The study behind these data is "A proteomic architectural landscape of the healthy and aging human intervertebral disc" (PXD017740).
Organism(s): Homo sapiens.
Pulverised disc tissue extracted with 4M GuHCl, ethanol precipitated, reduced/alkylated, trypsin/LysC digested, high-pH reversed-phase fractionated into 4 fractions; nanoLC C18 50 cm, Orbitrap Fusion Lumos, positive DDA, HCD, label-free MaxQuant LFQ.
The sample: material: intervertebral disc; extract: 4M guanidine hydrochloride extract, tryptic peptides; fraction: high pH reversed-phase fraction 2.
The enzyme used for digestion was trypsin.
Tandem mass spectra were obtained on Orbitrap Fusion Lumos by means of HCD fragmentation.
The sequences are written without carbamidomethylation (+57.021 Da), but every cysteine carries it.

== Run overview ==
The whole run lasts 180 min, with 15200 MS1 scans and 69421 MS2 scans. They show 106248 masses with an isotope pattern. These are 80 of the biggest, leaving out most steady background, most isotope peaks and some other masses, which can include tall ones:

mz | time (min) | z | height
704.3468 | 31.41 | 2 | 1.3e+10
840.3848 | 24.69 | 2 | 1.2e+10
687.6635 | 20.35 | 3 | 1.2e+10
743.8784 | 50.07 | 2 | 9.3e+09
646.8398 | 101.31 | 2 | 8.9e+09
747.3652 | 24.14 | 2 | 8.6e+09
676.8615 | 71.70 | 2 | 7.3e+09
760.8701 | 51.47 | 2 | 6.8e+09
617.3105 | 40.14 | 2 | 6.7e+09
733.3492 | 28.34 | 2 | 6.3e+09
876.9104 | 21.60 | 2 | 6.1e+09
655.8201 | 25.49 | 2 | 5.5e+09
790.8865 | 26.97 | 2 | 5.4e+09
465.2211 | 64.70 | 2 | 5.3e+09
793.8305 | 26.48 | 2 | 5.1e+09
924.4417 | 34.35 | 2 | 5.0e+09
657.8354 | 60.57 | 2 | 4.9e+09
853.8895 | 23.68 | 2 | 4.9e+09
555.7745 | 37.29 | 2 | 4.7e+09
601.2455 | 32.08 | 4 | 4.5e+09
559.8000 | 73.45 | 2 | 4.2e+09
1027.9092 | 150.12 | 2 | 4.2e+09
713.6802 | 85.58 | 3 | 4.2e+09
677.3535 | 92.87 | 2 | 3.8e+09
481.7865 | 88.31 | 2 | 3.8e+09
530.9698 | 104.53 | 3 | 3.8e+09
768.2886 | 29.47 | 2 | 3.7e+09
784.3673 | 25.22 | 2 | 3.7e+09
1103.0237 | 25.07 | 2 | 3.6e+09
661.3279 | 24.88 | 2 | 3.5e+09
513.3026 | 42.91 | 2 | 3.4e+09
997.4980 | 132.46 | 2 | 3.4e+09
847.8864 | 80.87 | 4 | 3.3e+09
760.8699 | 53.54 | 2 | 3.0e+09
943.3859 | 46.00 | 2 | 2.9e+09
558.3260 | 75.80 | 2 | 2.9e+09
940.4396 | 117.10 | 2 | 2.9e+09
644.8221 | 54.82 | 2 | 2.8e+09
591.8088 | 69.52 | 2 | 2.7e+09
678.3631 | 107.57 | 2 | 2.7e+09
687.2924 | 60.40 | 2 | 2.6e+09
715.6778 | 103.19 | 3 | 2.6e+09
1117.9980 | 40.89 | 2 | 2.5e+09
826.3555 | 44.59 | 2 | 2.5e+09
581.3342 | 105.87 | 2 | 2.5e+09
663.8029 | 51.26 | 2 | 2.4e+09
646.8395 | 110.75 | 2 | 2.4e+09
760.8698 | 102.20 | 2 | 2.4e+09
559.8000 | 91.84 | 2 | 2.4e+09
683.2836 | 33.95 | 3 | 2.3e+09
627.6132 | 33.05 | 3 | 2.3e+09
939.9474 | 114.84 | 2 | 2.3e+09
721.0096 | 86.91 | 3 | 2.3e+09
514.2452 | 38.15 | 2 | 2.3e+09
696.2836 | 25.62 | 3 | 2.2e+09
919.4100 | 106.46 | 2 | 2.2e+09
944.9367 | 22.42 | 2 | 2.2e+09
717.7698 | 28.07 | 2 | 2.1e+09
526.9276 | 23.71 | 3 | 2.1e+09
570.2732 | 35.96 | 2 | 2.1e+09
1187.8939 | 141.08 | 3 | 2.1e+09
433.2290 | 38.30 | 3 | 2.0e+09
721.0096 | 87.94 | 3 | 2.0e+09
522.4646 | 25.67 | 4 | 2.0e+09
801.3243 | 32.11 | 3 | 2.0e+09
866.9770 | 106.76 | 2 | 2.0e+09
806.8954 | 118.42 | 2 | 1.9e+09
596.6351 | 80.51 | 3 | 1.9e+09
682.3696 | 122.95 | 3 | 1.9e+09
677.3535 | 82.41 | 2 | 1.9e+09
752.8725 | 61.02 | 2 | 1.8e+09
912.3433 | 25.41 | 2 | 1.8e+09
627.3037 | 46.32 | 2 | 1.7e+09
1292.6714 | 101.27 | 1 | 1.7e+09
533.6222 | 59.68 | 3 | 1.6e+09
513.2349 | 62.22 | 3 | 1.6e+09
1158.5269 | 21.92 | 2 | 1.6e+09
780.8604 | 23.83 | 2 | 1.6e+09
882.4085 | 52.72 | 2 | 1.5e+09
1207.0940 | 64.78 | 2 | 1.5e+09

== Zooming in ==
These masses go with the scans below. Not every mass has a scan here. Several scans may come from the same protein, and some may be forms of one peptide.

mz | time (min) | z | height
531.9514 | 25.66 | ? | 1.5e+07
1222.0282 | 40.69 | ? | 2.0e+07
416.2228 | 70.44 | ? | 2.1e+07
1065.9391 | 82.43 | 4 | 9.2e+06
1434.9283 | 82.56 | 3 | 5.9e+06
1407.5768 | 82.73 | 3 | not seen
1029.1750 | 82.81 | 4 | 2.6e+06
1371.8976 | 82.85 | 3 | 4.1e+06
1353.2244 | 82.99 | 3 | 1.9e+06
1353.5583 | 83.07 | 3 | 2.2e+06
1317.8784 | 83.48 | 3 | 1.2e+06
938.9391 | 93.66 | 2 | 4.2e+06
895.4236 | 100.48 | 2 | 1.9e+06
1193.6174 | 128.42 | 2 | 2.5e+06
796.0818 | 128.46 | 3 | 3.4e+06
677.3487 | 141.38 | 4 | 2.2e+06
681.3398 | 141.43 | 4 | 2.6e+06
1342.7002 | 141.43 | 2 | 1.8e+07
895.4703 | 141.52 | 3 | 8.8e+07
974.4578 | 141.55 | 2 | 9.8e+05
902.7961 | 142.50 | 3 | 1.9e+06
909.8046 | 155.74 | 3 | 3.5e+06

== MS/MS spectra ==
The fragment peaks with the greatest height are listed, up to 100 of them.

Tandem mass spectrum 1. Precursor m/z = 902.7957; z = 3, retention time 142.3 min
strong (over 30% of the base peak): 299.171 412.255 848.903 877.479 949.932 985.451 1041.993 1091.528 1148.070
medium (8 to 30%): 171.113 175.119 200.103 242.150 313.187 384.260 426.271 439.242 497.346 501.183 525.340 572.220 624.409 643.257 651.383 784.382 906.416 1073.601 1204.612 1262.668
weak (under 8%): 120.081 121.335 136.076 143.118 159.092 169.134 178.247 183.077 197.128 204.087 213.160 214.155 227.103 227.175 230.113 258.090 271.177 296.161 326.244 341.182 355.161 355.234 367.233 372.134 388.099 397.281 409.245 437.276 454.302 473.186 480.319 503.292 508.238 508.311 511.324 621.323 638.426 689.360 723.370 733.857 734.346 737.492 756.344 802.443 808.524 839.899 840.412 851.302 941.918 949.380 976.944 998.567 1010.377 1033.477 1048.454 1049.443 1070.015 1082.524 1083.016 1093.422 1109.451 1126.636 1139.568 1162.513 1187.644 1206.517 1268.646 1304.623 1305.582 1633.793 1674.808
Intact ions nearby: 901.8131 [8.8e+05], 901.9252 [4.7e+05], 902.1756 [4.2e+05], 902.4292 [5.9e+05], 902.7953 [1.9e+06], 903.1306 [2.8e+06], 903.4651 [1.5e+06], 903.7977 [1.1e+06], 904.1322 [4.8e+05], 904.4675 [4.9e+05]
Peak labels: 877.479 y7, 1091.528 y19^2+, 299.171 b3, 1041.993 y18^2+, 985.451 y17^2+, 412.255 b4, 1148.070 y20^2+, 949.932 y16^2+, 1073.601 y9, 525.340 b5, 906.416 y15^2+, 1204.612 y21^2+, 624.409 b6, 175.119 y1, 651.383 y5, 313.187 internal AQL, 171.113 b2, 384.260 y3-17, 1262.668 b12, 426.271 internal AQLI, 497.346 a5, 439.242 y7^2+, 200.103 internal AQ, 242.150 internal QL, 1083.016 y19-17^2+, 326.244 internal LIV, 143.118 a2, 372.134 internal PCN, 136.076 immonium Y, 1674.808 y14, 355.234 internal QLI, 214.155 internal QL-28, 227.175 internal LI, 1187.644 y10, 213.160 internal IV, 397.281 internal IVIA, 737.492 b7, 169.134 internal PV-28, 508.311 b5-17, 1082.524 y19-18^2+, 1633.793 b15, 1033.477 y18-17^2+, 454.302 internal QLIV, 976.944 y17-17^2+, 1268.646 y22^2+, 227.103 internal PE, 197.128 internal PV, 808.524 b8, 258.090 internal PC, 271.177 a3
Candidates: {"VAQLIVIASDETPCNPVPESYLIR plus a sodium ion in place of a proton (+21.982 Da), site not determined": 0.90}
Protein: Cartilage intermediate layer protein 1 (CILP, O75339)

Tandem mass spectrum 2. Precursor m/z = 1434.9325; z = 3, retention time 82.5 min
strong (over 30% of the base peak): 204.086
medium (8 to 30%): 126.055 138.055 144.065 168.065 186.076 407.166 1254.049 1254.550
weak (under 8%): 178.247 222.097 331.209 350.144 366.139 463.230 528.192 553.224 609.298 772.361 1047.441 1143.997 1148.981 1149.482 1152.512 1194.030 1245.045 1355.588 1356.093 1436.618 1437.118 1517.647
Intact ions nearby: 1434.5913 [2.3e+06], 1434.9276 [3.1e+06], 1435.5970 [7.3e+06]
Peak labels: 204.086 oxonium HexNAc, 186.076 oxonium HexNAc-H2O, 138.055 oxonium HexNAc fragment, 1254.550 Y1^2+ isotope, 168.065 oxonium HexNAc-2H2O, 144.065 oxonium HexNAc fragment, 1254.049 Y1^2+, 366.139 oxonium HexHexNAc, 331.209 y3, 350.144 internal PHD, 1437.118 Y3^2+ isotope, 1152.512 Y0^2+, 1356.093 Y2^2+ isotope, 528.192 oxonium Hex2HexNAc, 1355.588 Y2^2+, 772.361 y6, 1436.618 Y3^2+, 1047.441 y17^2+, 463.230 b4, 609.298 y5
Candidates: {"LPHDCFQNATNSFYYDVGR carrying about 1997 Da of N-glycan of unsettled composition, taking the precursor as the M+2 isotope peak": 0.90}
Protein: Cartilage intermediate layer protein 1 (CILP, O75339)

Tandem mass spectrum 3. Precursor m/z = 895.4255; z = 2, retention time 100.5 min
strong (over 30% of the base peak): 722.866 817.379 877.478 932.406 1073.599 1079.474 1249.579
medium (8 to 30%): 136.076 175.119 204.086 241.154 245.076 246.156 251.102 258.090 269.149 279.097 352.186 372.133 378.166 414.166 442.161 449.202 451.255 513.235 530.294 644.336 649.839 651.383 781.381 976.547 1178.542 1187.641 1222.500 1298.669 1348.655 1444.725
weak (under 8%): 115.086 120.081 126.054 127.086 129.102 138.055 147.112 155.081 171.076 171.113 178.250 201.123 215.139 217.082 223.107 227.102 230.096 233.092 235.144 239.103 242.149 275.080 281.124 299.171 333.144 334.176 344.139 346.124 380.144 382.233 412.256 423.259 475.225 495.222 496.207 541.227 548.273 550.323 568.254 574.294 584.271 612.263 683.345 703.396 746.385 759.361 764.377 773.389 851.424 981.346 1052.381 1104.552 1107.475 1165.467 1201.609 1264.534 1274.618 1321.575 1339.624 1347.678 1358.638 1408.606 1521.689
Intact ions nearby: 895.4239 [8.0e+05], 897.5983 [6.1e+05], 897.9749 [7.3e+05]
Relative to scan 1, this peptide measures about 916.53 Da lighter. Recurring here: that scan's y1, y5, y7, y9 and y10.
Peak labels: 877.478 y7, 1073.599 y9, 722.866 y12^2+, 372.133 internal PCN, 1187.641 y10, 136.076 immonium Y, 1444.725 y12, 175.119 y1, 245.076 b2, 976.547 y8, 651.383 y5, 380.144 internal ESY, 1347.678 y11, 568.254 internal PCNPV, 217.082 a2, 773.389 y13^2+, 346.124 b3
Candidates: {"DETPCNPVPESYLIR": 0.99}
Protein: Cartilage intermediate layer protein 1 (CILP, O75339)

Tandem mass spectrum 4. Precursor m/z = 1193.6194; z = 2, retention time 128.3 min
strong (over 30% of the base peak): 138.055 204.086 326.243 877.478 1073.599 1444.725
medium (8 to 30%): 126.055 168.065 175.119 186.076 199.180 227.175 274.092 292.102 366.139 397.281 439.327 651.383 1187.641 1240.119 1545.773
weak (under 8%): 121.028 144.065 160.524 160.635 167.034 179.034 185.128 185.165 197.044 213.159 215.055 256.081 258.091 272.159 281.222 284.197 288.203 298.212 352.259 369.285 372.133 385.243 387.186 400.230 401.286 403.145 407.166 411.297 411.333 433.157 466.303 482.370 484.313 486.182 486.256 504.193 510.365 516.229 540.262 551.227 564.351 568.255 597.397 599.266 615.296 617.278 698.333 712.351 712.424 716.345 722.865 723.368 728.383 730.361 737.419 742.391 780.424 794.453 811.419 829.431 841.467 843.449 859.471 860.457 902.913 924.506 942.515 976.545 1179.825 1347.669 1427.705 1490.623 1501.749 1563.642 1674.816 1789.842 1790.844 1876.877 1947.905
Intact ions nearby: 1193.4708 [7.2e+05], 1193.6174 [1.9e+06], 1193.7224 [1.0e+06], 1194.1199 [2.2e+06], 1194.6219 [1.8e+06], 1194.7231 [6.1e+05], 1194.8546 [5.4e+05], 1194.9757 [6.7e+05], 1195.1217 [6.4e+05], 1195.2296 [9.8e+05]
Compared with scan 3, this peptide measures about 596.39 Da heavier. The peaks in common include that scan's y5, y7, y8, y9, y10, y11, y12 and y12^2+. Moved by the same mass: scan 3's b2 to 841.467 (b8 here), b3 to 942.515 (b9 here).
Peak labels: 877.478 y7, 1444.725 y12, 326.243 b3, 1073.599 y9, 227.175 b2, 397.281 internal IVIA, 1545.773 y13, 651.383 y5, 175.119 y1, 199.180 a2, 1187.641 y10, 439.327 b4, 510.365 b5, 372.133 internal PCN, 942.515 b9, 401.286 y3, 1876.877 y16, 568.255 internal PCNPV, 213.159 internal IV, 841.467 b8, 284.197 internal VIA, 1674.816 y14, 288.203 y2, 1790.844 y15 isotope, 411.333 a4, 1947.905 y17, 976.545 y8, 185.165 internal IV-28, 723.368 y12^2+ isotope, 1427.705 y12-17, 564.351 y4, 924.506 b9-18, 712.424 b7, 1347.669 y11, 1789.842 y15, 722.865 y12^2+, 387.186 internal IASD, 860.457 y7-17, 482.370 a5, 597.397 b6, 258.091 internal PC, 185.128 internal IA, 780.424 y6, 272.159 internal IAS, 433.157 internal SDET, 403.145 internal ASDE, 859.471 y7-18
Candidates: {"LIVIASDETPCNPVPESYLIR": 0.99}
Protein: Cartilage intermediate layer protein 1 (CILP, O75339)

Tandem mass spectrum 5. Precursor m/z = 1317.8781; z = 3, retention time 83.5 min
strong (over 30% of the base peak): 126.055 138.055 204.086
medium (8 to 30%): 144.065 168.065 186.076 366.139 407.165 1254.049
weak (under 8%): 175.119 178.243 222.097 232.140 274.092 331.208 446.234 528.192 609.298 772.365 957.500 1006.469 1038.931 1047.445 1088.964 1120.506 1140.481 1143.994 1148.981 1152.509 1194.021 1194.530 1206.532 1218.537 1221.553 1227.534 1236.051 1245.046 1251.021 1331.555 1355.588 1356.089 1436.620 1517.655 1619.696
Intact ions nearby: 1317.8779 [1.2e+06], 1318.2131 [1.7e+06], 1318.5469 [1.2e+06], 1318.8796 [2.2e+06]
Peak labels: 204.086 oxonium HexNAc, 138.055 oxonium HexNAc fragment, 186.076 oxonium HexNAc-H2O, 168.065 oxonium HexNAc-2H2O, 1254.049 Y1^2+, 144.065 oxonium HexNAc fragment, 366.139 oxonium HexHexNAc, 1356.089 Y2^2+ isotope, 1152.509 Y0^2+, 331.208 y3, 1355.588 Y2^2+, 528.192 oxonium Hex2HexNAc, 1047.445 y17^2+, 1221.553 y10, 1517.655 y13-17, 1006.469 y8, 1436.620 Y3^2+, 609.298 y5, 446.234 y4, 232.140 y2, 772.365 y6, 1038.931 y17-17^2+, 1120.506 y9, 175.119 y1
Candidates: {"LPHDCFQNATNSFYYDVGR, glycosylated (about 1648 Da of glycan, composition uncertain)": 0.90}
Protein: Cartilage intermediate layer protein 1 (CILP, O75339)

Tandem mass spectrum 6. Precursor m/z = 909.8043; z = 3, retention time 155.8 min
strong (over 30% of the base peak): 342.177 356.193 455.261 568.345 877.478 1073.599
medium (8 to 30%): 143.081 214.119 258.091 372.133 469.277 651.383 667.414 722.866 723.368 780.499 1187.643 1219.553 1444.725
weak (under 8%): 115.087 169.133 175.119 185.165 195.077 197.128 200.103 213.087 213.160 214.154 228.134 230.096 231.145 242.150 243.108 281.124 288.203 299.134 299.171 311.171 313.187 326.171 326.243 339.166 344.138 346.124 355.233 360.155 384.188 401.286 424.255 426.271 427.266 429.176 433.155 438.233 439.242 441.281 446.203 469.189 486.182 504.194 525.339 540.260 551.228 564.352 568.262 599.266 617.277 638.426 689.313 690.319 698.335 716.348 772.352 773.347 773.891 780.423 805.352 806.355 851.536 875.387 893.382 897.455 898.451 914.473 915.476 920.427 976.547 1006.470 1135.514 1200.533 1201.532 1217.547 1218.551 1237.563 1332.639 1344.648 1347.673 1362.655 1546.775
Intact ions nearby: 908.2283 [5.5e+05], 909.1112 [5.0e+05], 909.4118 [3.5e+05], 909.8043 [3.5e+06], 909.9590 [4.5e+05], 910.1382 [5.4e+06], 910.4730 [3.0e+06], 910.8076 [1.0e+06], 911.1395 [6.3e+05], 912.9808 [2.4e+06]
Against scan 1, this peptide measures about 21.03 Da heavier. Shared peaks include scan 1's y1, y5, y7, y7^2+, y9 and y10.
Peak labels: 877.478 y7, 455.261 b4, 568.345 b5, 1073.599 y9, 342.177 b3, 667.414 b6, 1444.725 y12, 723.368 y12^2+ isotope, 372.133 internal PCN, 722.866 y12^2+, 1187.643 y10, 214.119 b2, 143.081 b1, 258.091 internal PC, 780.499 b7, 651.383 y5, 115.087 a1, 200.103 internal AQ, 439.242 y7^2+, 175.119 y1, 313.187 internal AQL, 976.547 y8, 169.133 internal PV-28, 326.171 internal VPE, 851.536 b8, 242.150 internal QL, 401.286 y3, 230.096 internal PC-28, 326.243 internal LIV, 427.266 a4, 426.271 internal AQLI, 1347.673 y11, 780.423 y6, 213.160 internal IV, 311.171 internal NPV, 288.203 y2, 197.128 internal PV, 214.154 internal QL-28, 433.155 internal SDET, 438.233 b4-17, 355.233 internal QLI, 185.165 internal IV-28, 564.352 y4, 469.189 internal PCNP, 346.124 internal DET
Candidates: {"(carb)-VAQLIVIASDETPCNPVPESYLIR": 0.90}
Protein: Cartilage intermediate layer protein 1 (CILP, O75339)

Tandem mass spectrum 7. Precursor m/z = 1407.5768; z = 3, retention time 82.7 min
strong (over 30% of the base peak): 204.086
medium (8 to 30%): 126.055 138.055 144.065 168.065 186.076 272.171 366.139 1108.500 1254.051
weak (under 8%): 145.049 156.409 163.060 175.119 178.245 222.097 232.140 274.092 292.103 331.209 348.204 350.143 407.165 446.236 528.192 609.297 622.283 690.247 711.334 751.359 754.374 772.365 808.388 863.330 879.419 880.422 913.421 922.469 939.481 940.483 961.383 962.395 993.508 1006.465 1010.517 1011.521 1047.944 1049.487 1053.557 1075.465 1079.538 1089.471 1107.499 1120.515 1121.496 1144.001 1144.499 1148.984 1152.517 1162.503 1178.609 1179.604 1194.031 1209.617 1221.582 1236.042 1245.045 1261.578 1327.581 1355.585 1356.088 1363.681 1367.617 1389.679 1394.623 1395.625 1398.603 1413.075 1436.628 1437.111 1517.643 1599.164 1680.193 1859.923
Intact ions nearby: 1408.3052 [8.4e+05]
Peak labels: 204.086 oxonium HexNAc, 138.055 oxonium HexNAc fragment, 186.076 oxonium HexNAc-H2O, 168.065 oxonium HexNAc-2H2O, 366.139 oxonium HexHexNAc, 1254.051 Y1^2+, 144.065 oxonium HexNAc fragment, 331.209 y3, 1152.517 Y0^2+, 350.143 internal PHD, 528.192 oxonium Hex2HexNAc, 1356.088 Y2^2+ isotope, 772.365 y6, 609.297 y5, 1436.628 Y3^2+, 232.140 y2, 175.119 y1, 348.204 b3, 1355.585 Y2^2+, 446.236 y4, 1120.515 y9, 1006.465 y8
Candidates: {"LPHDCFQNATNSFYYDVGR carrying about 1915 Da of N-glycan of unsettled composition, taking the precursor as the M+2 isotope peak": 0.90}
Protein: Cartilage intermediate layer protein 1 (CILP, O75339)

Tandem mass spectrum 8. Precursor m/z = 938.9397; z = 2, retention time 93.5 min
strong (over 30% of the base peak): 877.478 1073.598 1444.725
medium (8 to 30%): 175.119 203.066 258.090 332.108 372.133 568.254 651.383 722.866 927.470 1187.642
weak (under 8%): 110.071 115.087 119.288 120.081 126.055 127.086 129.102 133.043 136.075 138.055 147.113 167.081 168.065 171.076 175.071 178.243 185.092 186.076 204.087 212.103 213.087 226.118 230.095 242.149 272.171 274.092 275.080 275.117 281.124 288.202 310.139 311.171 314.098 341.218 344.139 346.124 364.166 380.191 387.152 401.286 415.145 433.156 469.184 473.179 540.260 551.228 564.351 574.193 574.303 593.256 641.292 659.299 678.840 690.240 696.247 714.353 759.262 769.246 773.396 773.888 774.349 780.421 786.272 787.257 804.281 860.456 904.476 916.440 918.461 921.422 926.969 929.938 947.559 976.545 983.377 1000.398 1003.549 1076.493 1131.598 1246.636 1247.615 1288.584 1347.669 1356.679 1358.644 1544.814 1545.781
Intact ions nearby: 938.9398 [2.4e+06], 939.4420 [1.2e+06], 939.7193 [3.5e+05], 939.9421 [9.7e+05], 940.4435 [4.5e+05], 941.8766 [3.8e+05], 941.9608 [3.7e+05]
Against scan 3, this peptide measures about 87.03 Da heavier. Recurring here: scan 3's y7, y8, y9, y10, y11, y12, y12^2+ and y13^2+. Moved by the same mass: that scan's b2 to 332.108 (b3 here), b3 to 433.156 (b4 here).
Peak labels: 877.478 y7, 1073.598 y9, 1444.725 y12, 722.866 y12^2+, 372.133 internal PCN, 1187.642 y10, 258.090 internal PC, 175.119 y1, 203.066 b2, 568.254 internal PCNPV, 332.108 b3, 651.383 y5, 976.545 y8, 433.156 b4, 1347.669 y11, 230.095 internal PC-28, 773.396 y13^2+, 415.145 b4-18, 787.257 b7-17, 804.281 b7, 786.272 b7-18, 275.080 internal CN, 136.075 immonium Y, 469.184 internal PCNP, 714.353 y12-17^2+, 473.179 internal TPCN, 288.202 y2, 929.938 precursor-18^2+, 401.286 y3, 983.377 b9-17, 1000.398 b9, 780.421 y6, 133.043 immonium C(cam), 346.124 internal DET, 175.071 a2, 860.456 y7-17, 564.351 y4, 1545.781 y13, 690.240 b6, 212.103 internal NP, 314.098 b3-18, 311.171 internal NPV
Candidates: {"SDETPCNPVPESYLIR": 0.99}
Protein: Cartilage intermediate layer protein 1 (CILP, O75339)

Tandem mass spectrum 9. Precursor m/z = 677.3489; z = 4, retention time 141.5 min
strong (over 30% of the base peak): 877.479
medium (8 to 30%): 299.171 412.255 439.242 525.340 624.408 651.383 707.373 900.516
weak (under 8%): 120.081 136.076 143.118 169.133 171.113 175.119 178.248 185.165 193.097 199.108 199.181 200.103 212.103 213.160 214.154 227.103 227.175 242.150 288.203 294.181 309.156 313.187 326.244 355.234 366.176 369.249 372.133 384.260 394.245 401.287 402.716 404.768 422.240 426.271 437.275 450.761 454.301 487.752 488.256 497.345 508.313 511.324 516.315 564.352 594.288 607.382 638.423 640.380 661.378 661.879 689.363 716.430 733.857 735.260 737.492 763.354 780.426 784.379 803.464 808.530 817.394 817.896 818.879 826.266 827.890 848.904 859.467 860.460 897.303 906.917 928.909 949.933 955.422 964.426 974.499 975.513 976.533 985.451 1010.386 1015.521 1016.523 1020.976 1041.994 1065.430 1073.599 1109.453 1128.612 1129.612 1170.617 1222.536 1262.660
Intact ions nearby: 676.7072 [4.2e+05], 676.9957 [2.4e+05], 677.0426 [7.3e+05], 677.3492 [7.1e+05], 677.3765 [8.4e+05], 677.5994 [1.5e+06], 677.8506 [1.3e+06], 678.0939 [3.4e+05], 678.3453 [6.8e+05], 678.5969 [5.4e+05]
Same neutral mass as scan 1, in a different charge state. A modification may sit on another residue here, which would move the fragments between the two sites. The peaks in common include that scan's y1, y5, y7, y7^2+, y9, y16^2+, y17^2+ and y18^2+.
Peak labels: 877.479 y7, 624.408 b6, 439.242 y7^2+, 525.340 b5, 412.255 b4, 299.171 b3, 651.383 y5, 175.119 y1, 171.113 b2, 143.118 a2, 737.492 b7, 1262.660 b12, 372.133 internal PCN, 780.426 y6, 949.933 y16^2+, 288.203 y2, 1073.599 y9, 313.187 internal AQL, 200.103 internal AQ, 185.165 internal IV-28, 326.244 internal LIV, 497.345 a5, 985.451 y17^2+, 213.160 internal IV, 426.271 internal AQLI, 1170.617 y10-17, 227.103 internal PE, 808.530 b8, 242.150 internal QL, 859.467 y7-18, 355.234 internal QLI, 384.260 y3-17, 860.460 y7-17, 227.175 internal LI, 607.382 b6-17, 401.287 y3, 199.108 internal TP, 199.181 internal LI-28, 848.904 y14^2+, 136.076 immonium Y, 564.352 y4, 212.103 internal NP, 454.301 internal QLIV, 508.313 b5-17, 394.245 b4-18, 1041.994 y18^2+, 294.181 internal PVP, 214.154 internal QL-28
Candidates: {"VAQLIVIASDETPCNPVPESYLIR and a sodium ion in place of a proton (+21.982 Da), position not fixed by the fragments": 0.90}
Protein: Cartilage intermediate layer protein 1 (CILP, O75339)

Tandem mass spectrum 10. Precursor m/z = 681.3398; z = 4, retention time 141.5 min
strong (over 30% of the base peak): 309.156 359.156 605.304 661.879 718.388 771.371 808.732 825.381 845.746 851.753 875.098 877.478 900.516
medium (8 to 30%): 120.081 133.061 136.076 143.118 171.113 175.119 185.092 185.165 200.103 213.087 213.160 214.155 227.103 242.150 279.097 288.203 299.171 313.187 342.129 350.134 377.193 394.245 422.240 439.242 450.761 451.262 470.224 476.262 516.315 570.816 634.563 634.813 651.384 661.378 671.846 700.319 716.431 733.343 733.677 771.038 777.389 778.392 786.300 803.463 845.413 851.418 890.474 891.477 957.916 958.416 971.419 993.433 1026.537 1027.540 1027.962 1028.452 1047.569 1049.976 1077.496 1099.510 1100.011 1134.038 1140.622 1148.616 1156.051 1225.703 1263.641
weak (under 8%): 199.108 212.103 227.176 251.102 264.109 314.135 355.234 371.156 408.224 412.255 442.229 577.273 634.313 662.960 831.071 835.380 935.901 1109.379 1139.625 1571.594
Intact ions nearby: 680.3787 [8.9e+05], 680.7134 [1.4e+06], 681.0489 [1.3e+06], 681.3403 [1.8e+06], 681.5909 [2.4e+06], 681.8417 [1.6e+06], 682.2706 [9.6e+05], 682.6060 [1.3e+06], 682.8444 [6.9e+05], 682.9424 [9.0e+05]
Peak labels: 877.478 y7, 143.118 a2, 136.076 immonium Y, 171.113 b2, 1100.011 y19^2+ isotope, 1049.976 y18^2+, 299.171 b3, 993.433 y17^2+, 958.416 y16^2+ isotope, 1099.510 y19^2+, 175.119 y1, 957.916 y16^2+, 439.242 y7^2+, 651.384 y5, 288.203 y2, 1156.051 y20^2+, 394.245 b4-18, 412.255 b4
Candidates: {"VAQLIVIASDETPCNPVPESYLIR + a calcium ion in place of two protons (+37.947 Da) (site open)": 0.40, "something else": 0.60}
Protein: Cartilage intermediate layer protein 1 (CILP, O75339), if the peptide is right

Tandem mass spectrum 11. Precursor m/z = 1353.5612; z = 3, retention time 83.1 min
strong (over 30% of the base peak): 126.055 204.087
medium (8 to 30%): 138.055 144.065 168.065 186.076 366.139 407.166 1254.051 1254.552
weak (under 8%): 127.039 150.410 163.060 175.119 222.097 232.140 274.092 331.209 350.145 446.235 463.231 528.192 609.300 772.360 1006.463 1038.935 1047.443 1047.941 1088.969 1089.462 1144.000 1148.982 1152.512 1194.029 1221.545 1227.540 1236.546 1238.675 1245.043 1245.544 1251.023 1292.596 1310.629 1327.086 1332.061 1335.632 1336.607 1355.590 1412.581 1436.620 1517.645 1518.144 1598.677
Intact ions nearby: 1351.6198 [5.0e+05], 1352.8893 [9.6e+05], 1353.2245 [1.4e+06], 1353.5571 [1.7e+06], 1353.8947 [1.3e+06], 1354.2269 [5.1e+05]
Peak labels: 204.087 oxonium HexNAc, 138.055 oxonium HexNAc fragment, 186.076 oxonium HexNAc-H2O, 1254.552 Y1^2+ isotope, 168.065 oxonium HexNAc-2H2O, 1254.051 Y1^2+, 366.139 oxonium HexHexNAc, 144.065 oxonium HexNAc fragment, 1152.512 Y0^2+, 350.145 internal PHD, 331.209 y3, 1047.941 y17^2+ isotope, 1355.590 Y2^2+, 1047.443 y17^2+, 528.192 oxonium Hex2HexNAc, 772.360 y6, 1436.620 Y3^2+, 1221.545 y10, 1598.677 Y5^2+, 1327.086 Y1+Fuc^2+, 446.235 y4, 232.140 y2, 1038.935 y17-17^2+, 463.231 b4, 1006.463 y8, 609.300 y5, 175.119 y1, 1292.596 y11
Candidates: {"LPHDCFQNATNSFYYDVGR plus an N-glycan near 1753 Da; its composition is open, taking the precursor as the M+2 isotope peak": 0.90}
Protein: Cartilage intermediate layer protein 1 (CILP, O75339)

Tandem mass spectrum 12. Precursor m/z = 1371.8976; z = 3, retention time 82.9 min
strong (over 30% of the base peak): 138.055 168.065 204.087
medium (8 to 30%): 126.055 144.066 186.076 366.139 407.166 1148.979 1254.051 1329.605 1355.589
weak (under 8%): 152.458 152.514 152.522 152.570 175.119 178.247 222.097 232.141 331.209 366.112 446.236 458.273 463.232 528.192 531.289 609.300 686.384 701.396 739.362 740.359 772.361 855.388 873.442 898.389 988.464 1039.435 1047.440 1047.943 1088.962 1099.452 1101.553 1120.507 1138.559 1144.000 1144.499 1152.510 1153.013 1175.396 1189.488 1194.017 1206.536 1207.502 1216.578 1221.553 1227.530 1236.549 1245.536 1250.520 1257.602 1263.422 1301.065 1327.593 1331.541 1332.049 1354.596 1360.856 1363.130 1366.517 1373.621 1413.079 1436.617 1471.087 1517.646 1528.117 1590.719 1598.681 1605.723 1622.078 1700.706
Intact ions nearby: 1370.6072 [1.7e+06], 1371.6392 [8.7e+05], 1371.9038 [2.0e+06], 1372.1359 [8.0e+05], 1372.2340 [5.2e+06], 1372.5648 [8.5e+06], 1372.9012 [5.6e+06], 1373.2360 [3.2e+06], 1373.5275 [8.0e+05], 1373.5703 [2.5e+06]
Peak labels: 204.087 oxonium HexNAc, 138.055 oxonium HexNAc fragment, 168.065 oxonium HexNAc-2H2O, 366.139 oxonium HexHexNAc, 186.076 oxonium HexNAc-H2O, 1254.051 Y1^2+, 1355.589 Y2^2+, 144.066 oxonium HexNAc fragment, 1153.013 Y0^2+ isotope, 331.209 y3, 1047.943 y17^2+ isotope, 1152.510 Y0^2+, 1436.617 Y3^2+, 528.192 oxonium Hex2HexNAc, 1047.440 y17^2+, 446.236 y4, 772.361 y6, 175.119 y1, 463.232 b4, 609.300 y5, 1221.553 y10, 1598.681 Y5^2+, 232.141 y2, 1120.507 y9, 898.389 b7
Candidates: {"LPHDCFQNATNSFYYDVGR plus an N-glycan near 1810 Da; its composition is open": 0.90}
Protein: Cartilage intermediate layer protein 1 (CILP, O75339)

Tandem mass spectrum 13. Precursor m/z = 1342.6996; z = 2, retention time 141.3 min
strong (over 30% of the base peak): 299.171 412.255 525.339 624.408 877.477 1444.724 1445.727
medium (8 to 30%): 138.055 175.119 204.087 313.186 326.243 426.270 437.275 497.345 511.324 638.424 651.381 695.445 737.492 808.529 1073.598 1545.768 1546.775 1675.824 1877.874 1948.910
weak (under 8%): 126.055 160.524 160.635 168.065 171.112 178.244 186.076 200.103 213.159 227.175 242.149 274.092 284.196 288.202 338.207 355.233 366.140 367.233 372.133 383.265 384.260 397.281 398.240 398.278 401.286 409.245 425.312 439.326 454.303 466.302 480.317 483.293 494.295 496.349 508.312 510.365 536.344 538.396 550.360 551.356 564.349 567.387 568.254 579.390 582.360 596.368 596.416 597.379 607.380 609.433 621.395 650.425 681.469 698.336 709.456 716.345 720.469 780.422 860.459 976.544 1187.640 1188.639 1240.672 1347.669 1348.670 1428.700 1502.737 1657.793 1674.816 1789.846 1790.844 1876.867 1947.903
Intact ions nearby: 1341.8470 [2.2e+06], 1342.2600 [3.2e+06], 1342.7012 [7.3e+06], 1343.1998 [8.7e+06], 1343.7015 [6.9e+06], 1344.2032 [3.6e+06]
Compared with scan 1, this peptide measures about 21.98 Da lighter. Shared peaks include scan 1's b7, b8, y1, y5, y7, y9, y10 and y14. Moved by the same mass: scan 1's b12 to 1240.672.
Peak labels: 877.477 y7, 1445.727 y12 isotope, 1444.724 y12, 525.339 b5, 412.255 b4, 624.408 b6, 299.171 b3, 1073.598 y9, 737.492 b7, 651.381 y5, 175.119 y1, 1546.775 y13 isotope, 313.186 internal AQL, 808.529 b8, 326.243 internal LIV, 1545.768 y13, 497.345 a5, 426.270 internal AQLI, 1675.824 y14 isotope, 1188.639 y10 isotope, 384.260 y3-17, 355.233 internal QLI, 397.281 internal IVIA, 1187.640 y10, 401.286 y3, 1876.867 y16, 1947.903 y17, 607.380 b6-17, 508.312 b5-17, 200.103 internal AQ, 1674.816 y14, 288.202 y2, 227.175 internal LI, 454.303 internal QLIV, 242.149 internal QL, 564.349 y4, 1789.846 y15, 1240.672 b12, 1657.793 y14-17, 439.326 internal LIVI, 213.159 internal IV, 596.416 a6, 976.544 y8, 1348.670 y11 isotope, 171.112 b2, 284.196 internal VIA, 372.133 internal PCN, 780.422 y6, 568.254 internal PCNPV, 720.469 b7-17, 1347.669 y11
Candidates: {"VAQLIVIASDETPCNPVPESYLIR": 0.99}
Protein: Cartilage intermediate layer protein 1 (CILP, O75339)

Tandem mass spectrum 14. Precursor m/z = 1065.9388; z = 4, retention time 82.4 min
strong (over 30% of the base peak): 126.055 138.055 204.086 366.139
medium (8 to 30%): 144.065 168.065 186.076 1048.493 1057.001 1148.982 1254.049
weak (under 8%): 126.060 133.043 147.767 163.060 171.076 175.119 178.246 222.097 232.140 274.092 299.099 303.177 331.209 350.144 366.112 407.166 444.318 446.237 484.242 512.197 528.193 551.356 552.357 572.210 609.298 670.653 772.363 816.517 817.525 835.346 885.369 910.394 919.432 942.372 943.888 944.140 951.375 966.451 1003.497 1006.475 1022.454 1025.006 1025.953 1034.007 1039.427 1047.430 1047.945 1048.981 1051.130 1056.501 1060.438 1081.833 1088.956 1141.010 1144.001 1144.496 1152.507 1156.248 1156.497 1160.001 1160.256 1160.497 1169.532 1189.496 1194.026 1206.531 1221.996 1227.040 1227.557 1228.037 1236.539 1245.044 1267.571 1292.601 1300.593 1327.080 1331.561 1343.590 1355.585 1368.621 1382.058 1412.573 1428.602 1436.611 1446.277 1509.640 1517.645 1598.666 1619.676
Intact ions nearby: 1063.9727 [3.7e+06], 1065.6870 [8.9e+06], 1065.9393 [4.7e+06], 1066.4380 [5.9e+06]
Peak labels: 204.086 oxonium HexNAc, 138.055 oxonium HexNAc fragment, 366.139 oxonium HexHexNAc, 168.065 oxonium HexNAc-2H2O, 186.076 oxonium HexNAc-H2O, 1254.049 Y1^2+, 144.065 oxonium HexNAc fragment, 1152.507 Y0^2+, 1355.585 Y2^2+, 350.144 internal PHD, 528.193 oxonium Hex2HexNAc, 331.209 y3, 1436.611 Y3^2+, 175.119 y1, 1327.080 Y1+Fuc^2+, 609.298 y5, 919.432 y7, 1598.666 Y5^2+, 133.043 immonium C(cam), 446.237 y4, 1292.601 y11, 232.140 y2, 772.363 y6, 512.197 oxonium HexHexNAcFuc
Candidates: {"LPHDCFQNATNSFYYDVGR plus an N-glycan near 1956 Da; its composition is open, taking the precursor as the M+1 isotope peak": 0.90}
Protein: Cartilage intermediate layer protein 1 (CILP, O75339)

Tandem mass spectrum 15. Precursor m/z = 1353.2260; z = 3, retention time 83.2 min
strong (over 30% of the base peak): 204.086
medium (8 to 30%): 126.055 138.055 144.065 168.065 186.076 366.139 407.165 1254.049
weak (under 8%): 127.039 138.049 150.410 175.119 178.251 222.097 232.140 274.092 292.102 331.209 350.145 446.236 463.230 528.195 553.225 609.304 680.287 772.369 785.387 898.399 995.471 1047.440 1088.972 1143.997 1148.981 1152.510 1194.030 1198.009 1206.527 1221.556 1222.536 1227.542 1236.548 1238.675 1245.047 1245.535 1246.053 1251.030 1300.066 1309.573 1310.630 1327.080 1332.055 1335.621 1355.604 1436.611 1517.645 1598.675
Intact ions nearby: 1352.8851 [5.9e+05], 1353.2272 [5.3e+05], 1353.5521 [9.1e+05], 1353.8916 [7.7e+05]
Peak labels: 204.086 oxonium HexNAc, 138.055 oxonium HexNAc fragment, 186.076 oxonium HexNAc-H2O, 1254.049 Y1^2+, 168.065 oxonium HexNAc-2H2O, 366.139 oxonium HexHexNAc, 144.065 oxonium HexNAc fragment, 1152.510 Y0^2+, 331.209 y3, 1047.440 y17^2+, 350.145 internal PHD, 1436.611 Y3^2+, 1355.604 Y2^2+, 446.236 y4, 528.195 oxonium Hex2HexNAc, 772.369 y6, 1221.556 y10, 463.230 b4, 1327.080 Y1+Fuc^2+, 232.140 y2, 175.119 y1, 1598.675 Y5^2+, 609.304 y5
Candidates: {"LPHDCFQNATNSFYYDVGR plus an N-glycan near 1753 Da; its composition is open, taking the precursor as the M+1 isotope peak": 0.90}
Protein: Cartilage intermediate layer protein 1 (CILP, O75339)

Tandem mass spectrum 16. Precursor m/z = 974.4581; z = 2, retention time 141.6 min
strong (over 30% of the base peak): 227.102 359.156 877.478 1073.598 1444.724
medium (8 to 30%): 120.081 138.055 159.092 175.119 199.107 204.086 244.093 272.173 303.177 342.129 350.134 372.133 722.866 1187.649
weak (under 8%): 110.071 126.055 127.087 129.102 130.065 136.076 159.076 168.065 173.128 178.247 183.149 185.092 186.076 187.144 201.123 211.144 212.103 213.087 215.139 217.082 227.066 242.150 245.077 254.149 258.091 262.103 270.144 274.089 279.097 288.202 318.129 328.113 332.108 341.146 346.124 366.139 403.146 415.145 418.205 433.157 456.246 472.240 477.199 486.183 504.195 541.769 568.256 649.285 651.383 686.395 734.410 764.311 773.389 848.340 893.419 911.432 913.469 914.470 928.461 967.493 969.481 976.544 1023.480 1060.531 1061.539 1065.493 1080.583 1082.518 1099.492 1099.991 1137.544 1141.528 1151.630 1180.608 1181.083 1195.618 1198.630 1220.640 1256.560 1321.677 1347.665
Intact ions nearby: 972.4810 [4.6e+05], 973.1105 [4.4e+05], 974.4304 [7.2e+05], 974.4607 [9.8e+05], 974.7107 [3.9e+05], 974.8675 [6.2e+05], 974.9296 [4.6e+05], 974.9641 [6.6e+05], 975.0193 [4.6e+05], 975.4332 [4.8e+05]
Compared with scan 8, the neutral mass is about 71.04 Da heavier. Shared peaks include that scan's y7, y8, y9, y10, y11, y12, y12^2+ and y13^2+. Shifted by that mass: that scan's b3 to 403.146 (b4 here), b4 to 504.195 (b5 here).
Peak labels: 877.478 y7, 1073.598 y9, 1444.724 y12, 722.866 y12^2+, 175.119 y1, 1187.649 y10, 372.133 internal PCN, 136.076 immonium Y, 568.256 internal PCNPV, 651.383 y5, 477.199 internal PESY, 433.157 internal SDET, 403.146 b4, 1347.665 y11, 504.195 b5, 346.124 internal DET, 773.389 y13^2+, 486.183 b5-18, 332.108 internal SDE, 328.113 internal DET-18, 159.076 b2, 976.544 y8, 288.202 y2
Candidates: {"ASDETPCNPVPESYLIR": 0.99}
Protein: Cartilage intermediate layer protein 1 (CILP, O75339)

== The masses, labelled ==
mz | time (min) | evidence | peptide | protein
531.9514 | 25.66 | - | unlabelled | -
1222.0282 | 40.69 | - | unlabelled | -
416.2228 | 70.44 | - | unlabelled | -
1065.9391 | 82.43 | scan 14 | LPHDCFQNATNSFYYDVGR plus an N-glycan near 1956 Da; its composition is open, taking the precursor as the M+1 isotope peak | CILP
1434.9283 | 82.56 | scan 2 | LPHDCFQNATNSFYYDVGR with an N-glycan of about 1997 Da, composition not settled, taking the precursor as the M+2 isotope peak | CILP
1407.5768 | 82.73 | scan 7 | LPHDCFQNATNSFYYDVGR with an N-glycan of about 1915 Da, composition not settled, taking the precursor as the M+2 isotope peak | CILP
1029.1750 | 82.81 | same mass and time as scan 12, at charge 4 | LPHDCFQNATNSFYYDVGR, glycosylated (about 1810 Da of glycan, composition uncertain) | CILP
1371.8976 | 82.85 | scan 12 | LPHDCFQNATNSFYYDVGR with an N-glycan of about 1810 Da, composition not settled | CILP
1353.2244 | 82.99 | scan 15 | LPHDCFQNATNSFYYDVGR carrying about 1753 Da of N-glycan of unsettled composition, taking the precursor as the M+1 isotope peak | CILP
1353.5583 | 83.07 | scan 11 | LPHDCFQNATNSFYYDVGR carrying about 1753 Da of N-glycan of unsettled composition, taking the precursor as the M+2 isotope peak | CILP
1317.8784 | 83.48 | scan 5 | LPHDCFQNATNSFYYDVGR, glycosylated (about 1648 Da of glycan, composition uncertain) | CILP
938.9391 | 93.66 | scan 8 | SDETPCNPVPESYLIR | CILP
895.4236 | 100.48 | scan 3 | DETPCNPVPESYLIR | CILP
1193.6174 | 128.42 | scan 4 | LIVIASDETPCNPVPESYLIR | CILP
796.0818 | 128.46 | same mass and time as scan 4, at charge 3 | LIVIASDETPCNPVPESYLIR | CILP
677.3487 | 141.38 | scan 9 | VAQLIVIASDETPCNPVPESYLIR with a sodium ion in place of a proton (+21.982 Da) (unlocalised) | CILP
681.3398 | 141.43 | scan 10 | VAQLIVIASDETPCNPVPESYLIR, carrying a calcium ion in place of two protons (+37.947 Da) at an undetermined site (only a guess) | CILP, if the peptide is right
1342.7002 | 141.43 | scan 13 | VAQLIVIASDETPCNPVPESYLIR | CILP
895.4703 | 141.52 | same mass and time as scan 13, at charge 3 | VAQLIVIASDETPCNPVPESYLIR | CILP
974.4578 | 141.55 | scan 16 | ASDETPCNPVPESYLIR | CILP
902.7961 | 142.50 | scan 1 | VAQLIVIASDETPCNPVPESYLIR and a sodium ion in place of a proton (+21.982 Da), position not fixed by the fragments | CILP
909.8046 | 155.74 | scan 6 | (carb)-VAQLIVIASDETPCNPVPESYLIR | CILP

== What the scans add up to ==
- Scans 1, 2, 3, 4, 5, 6, 7, 8, 9, 11, 12, 13, 14, 15 and 16: 6 peptides of Cartilage intermediate layer protein 1 (CILP, O75339). These scans cover residues 389-431 of its 1184 residues. Scan 10 may belong here too.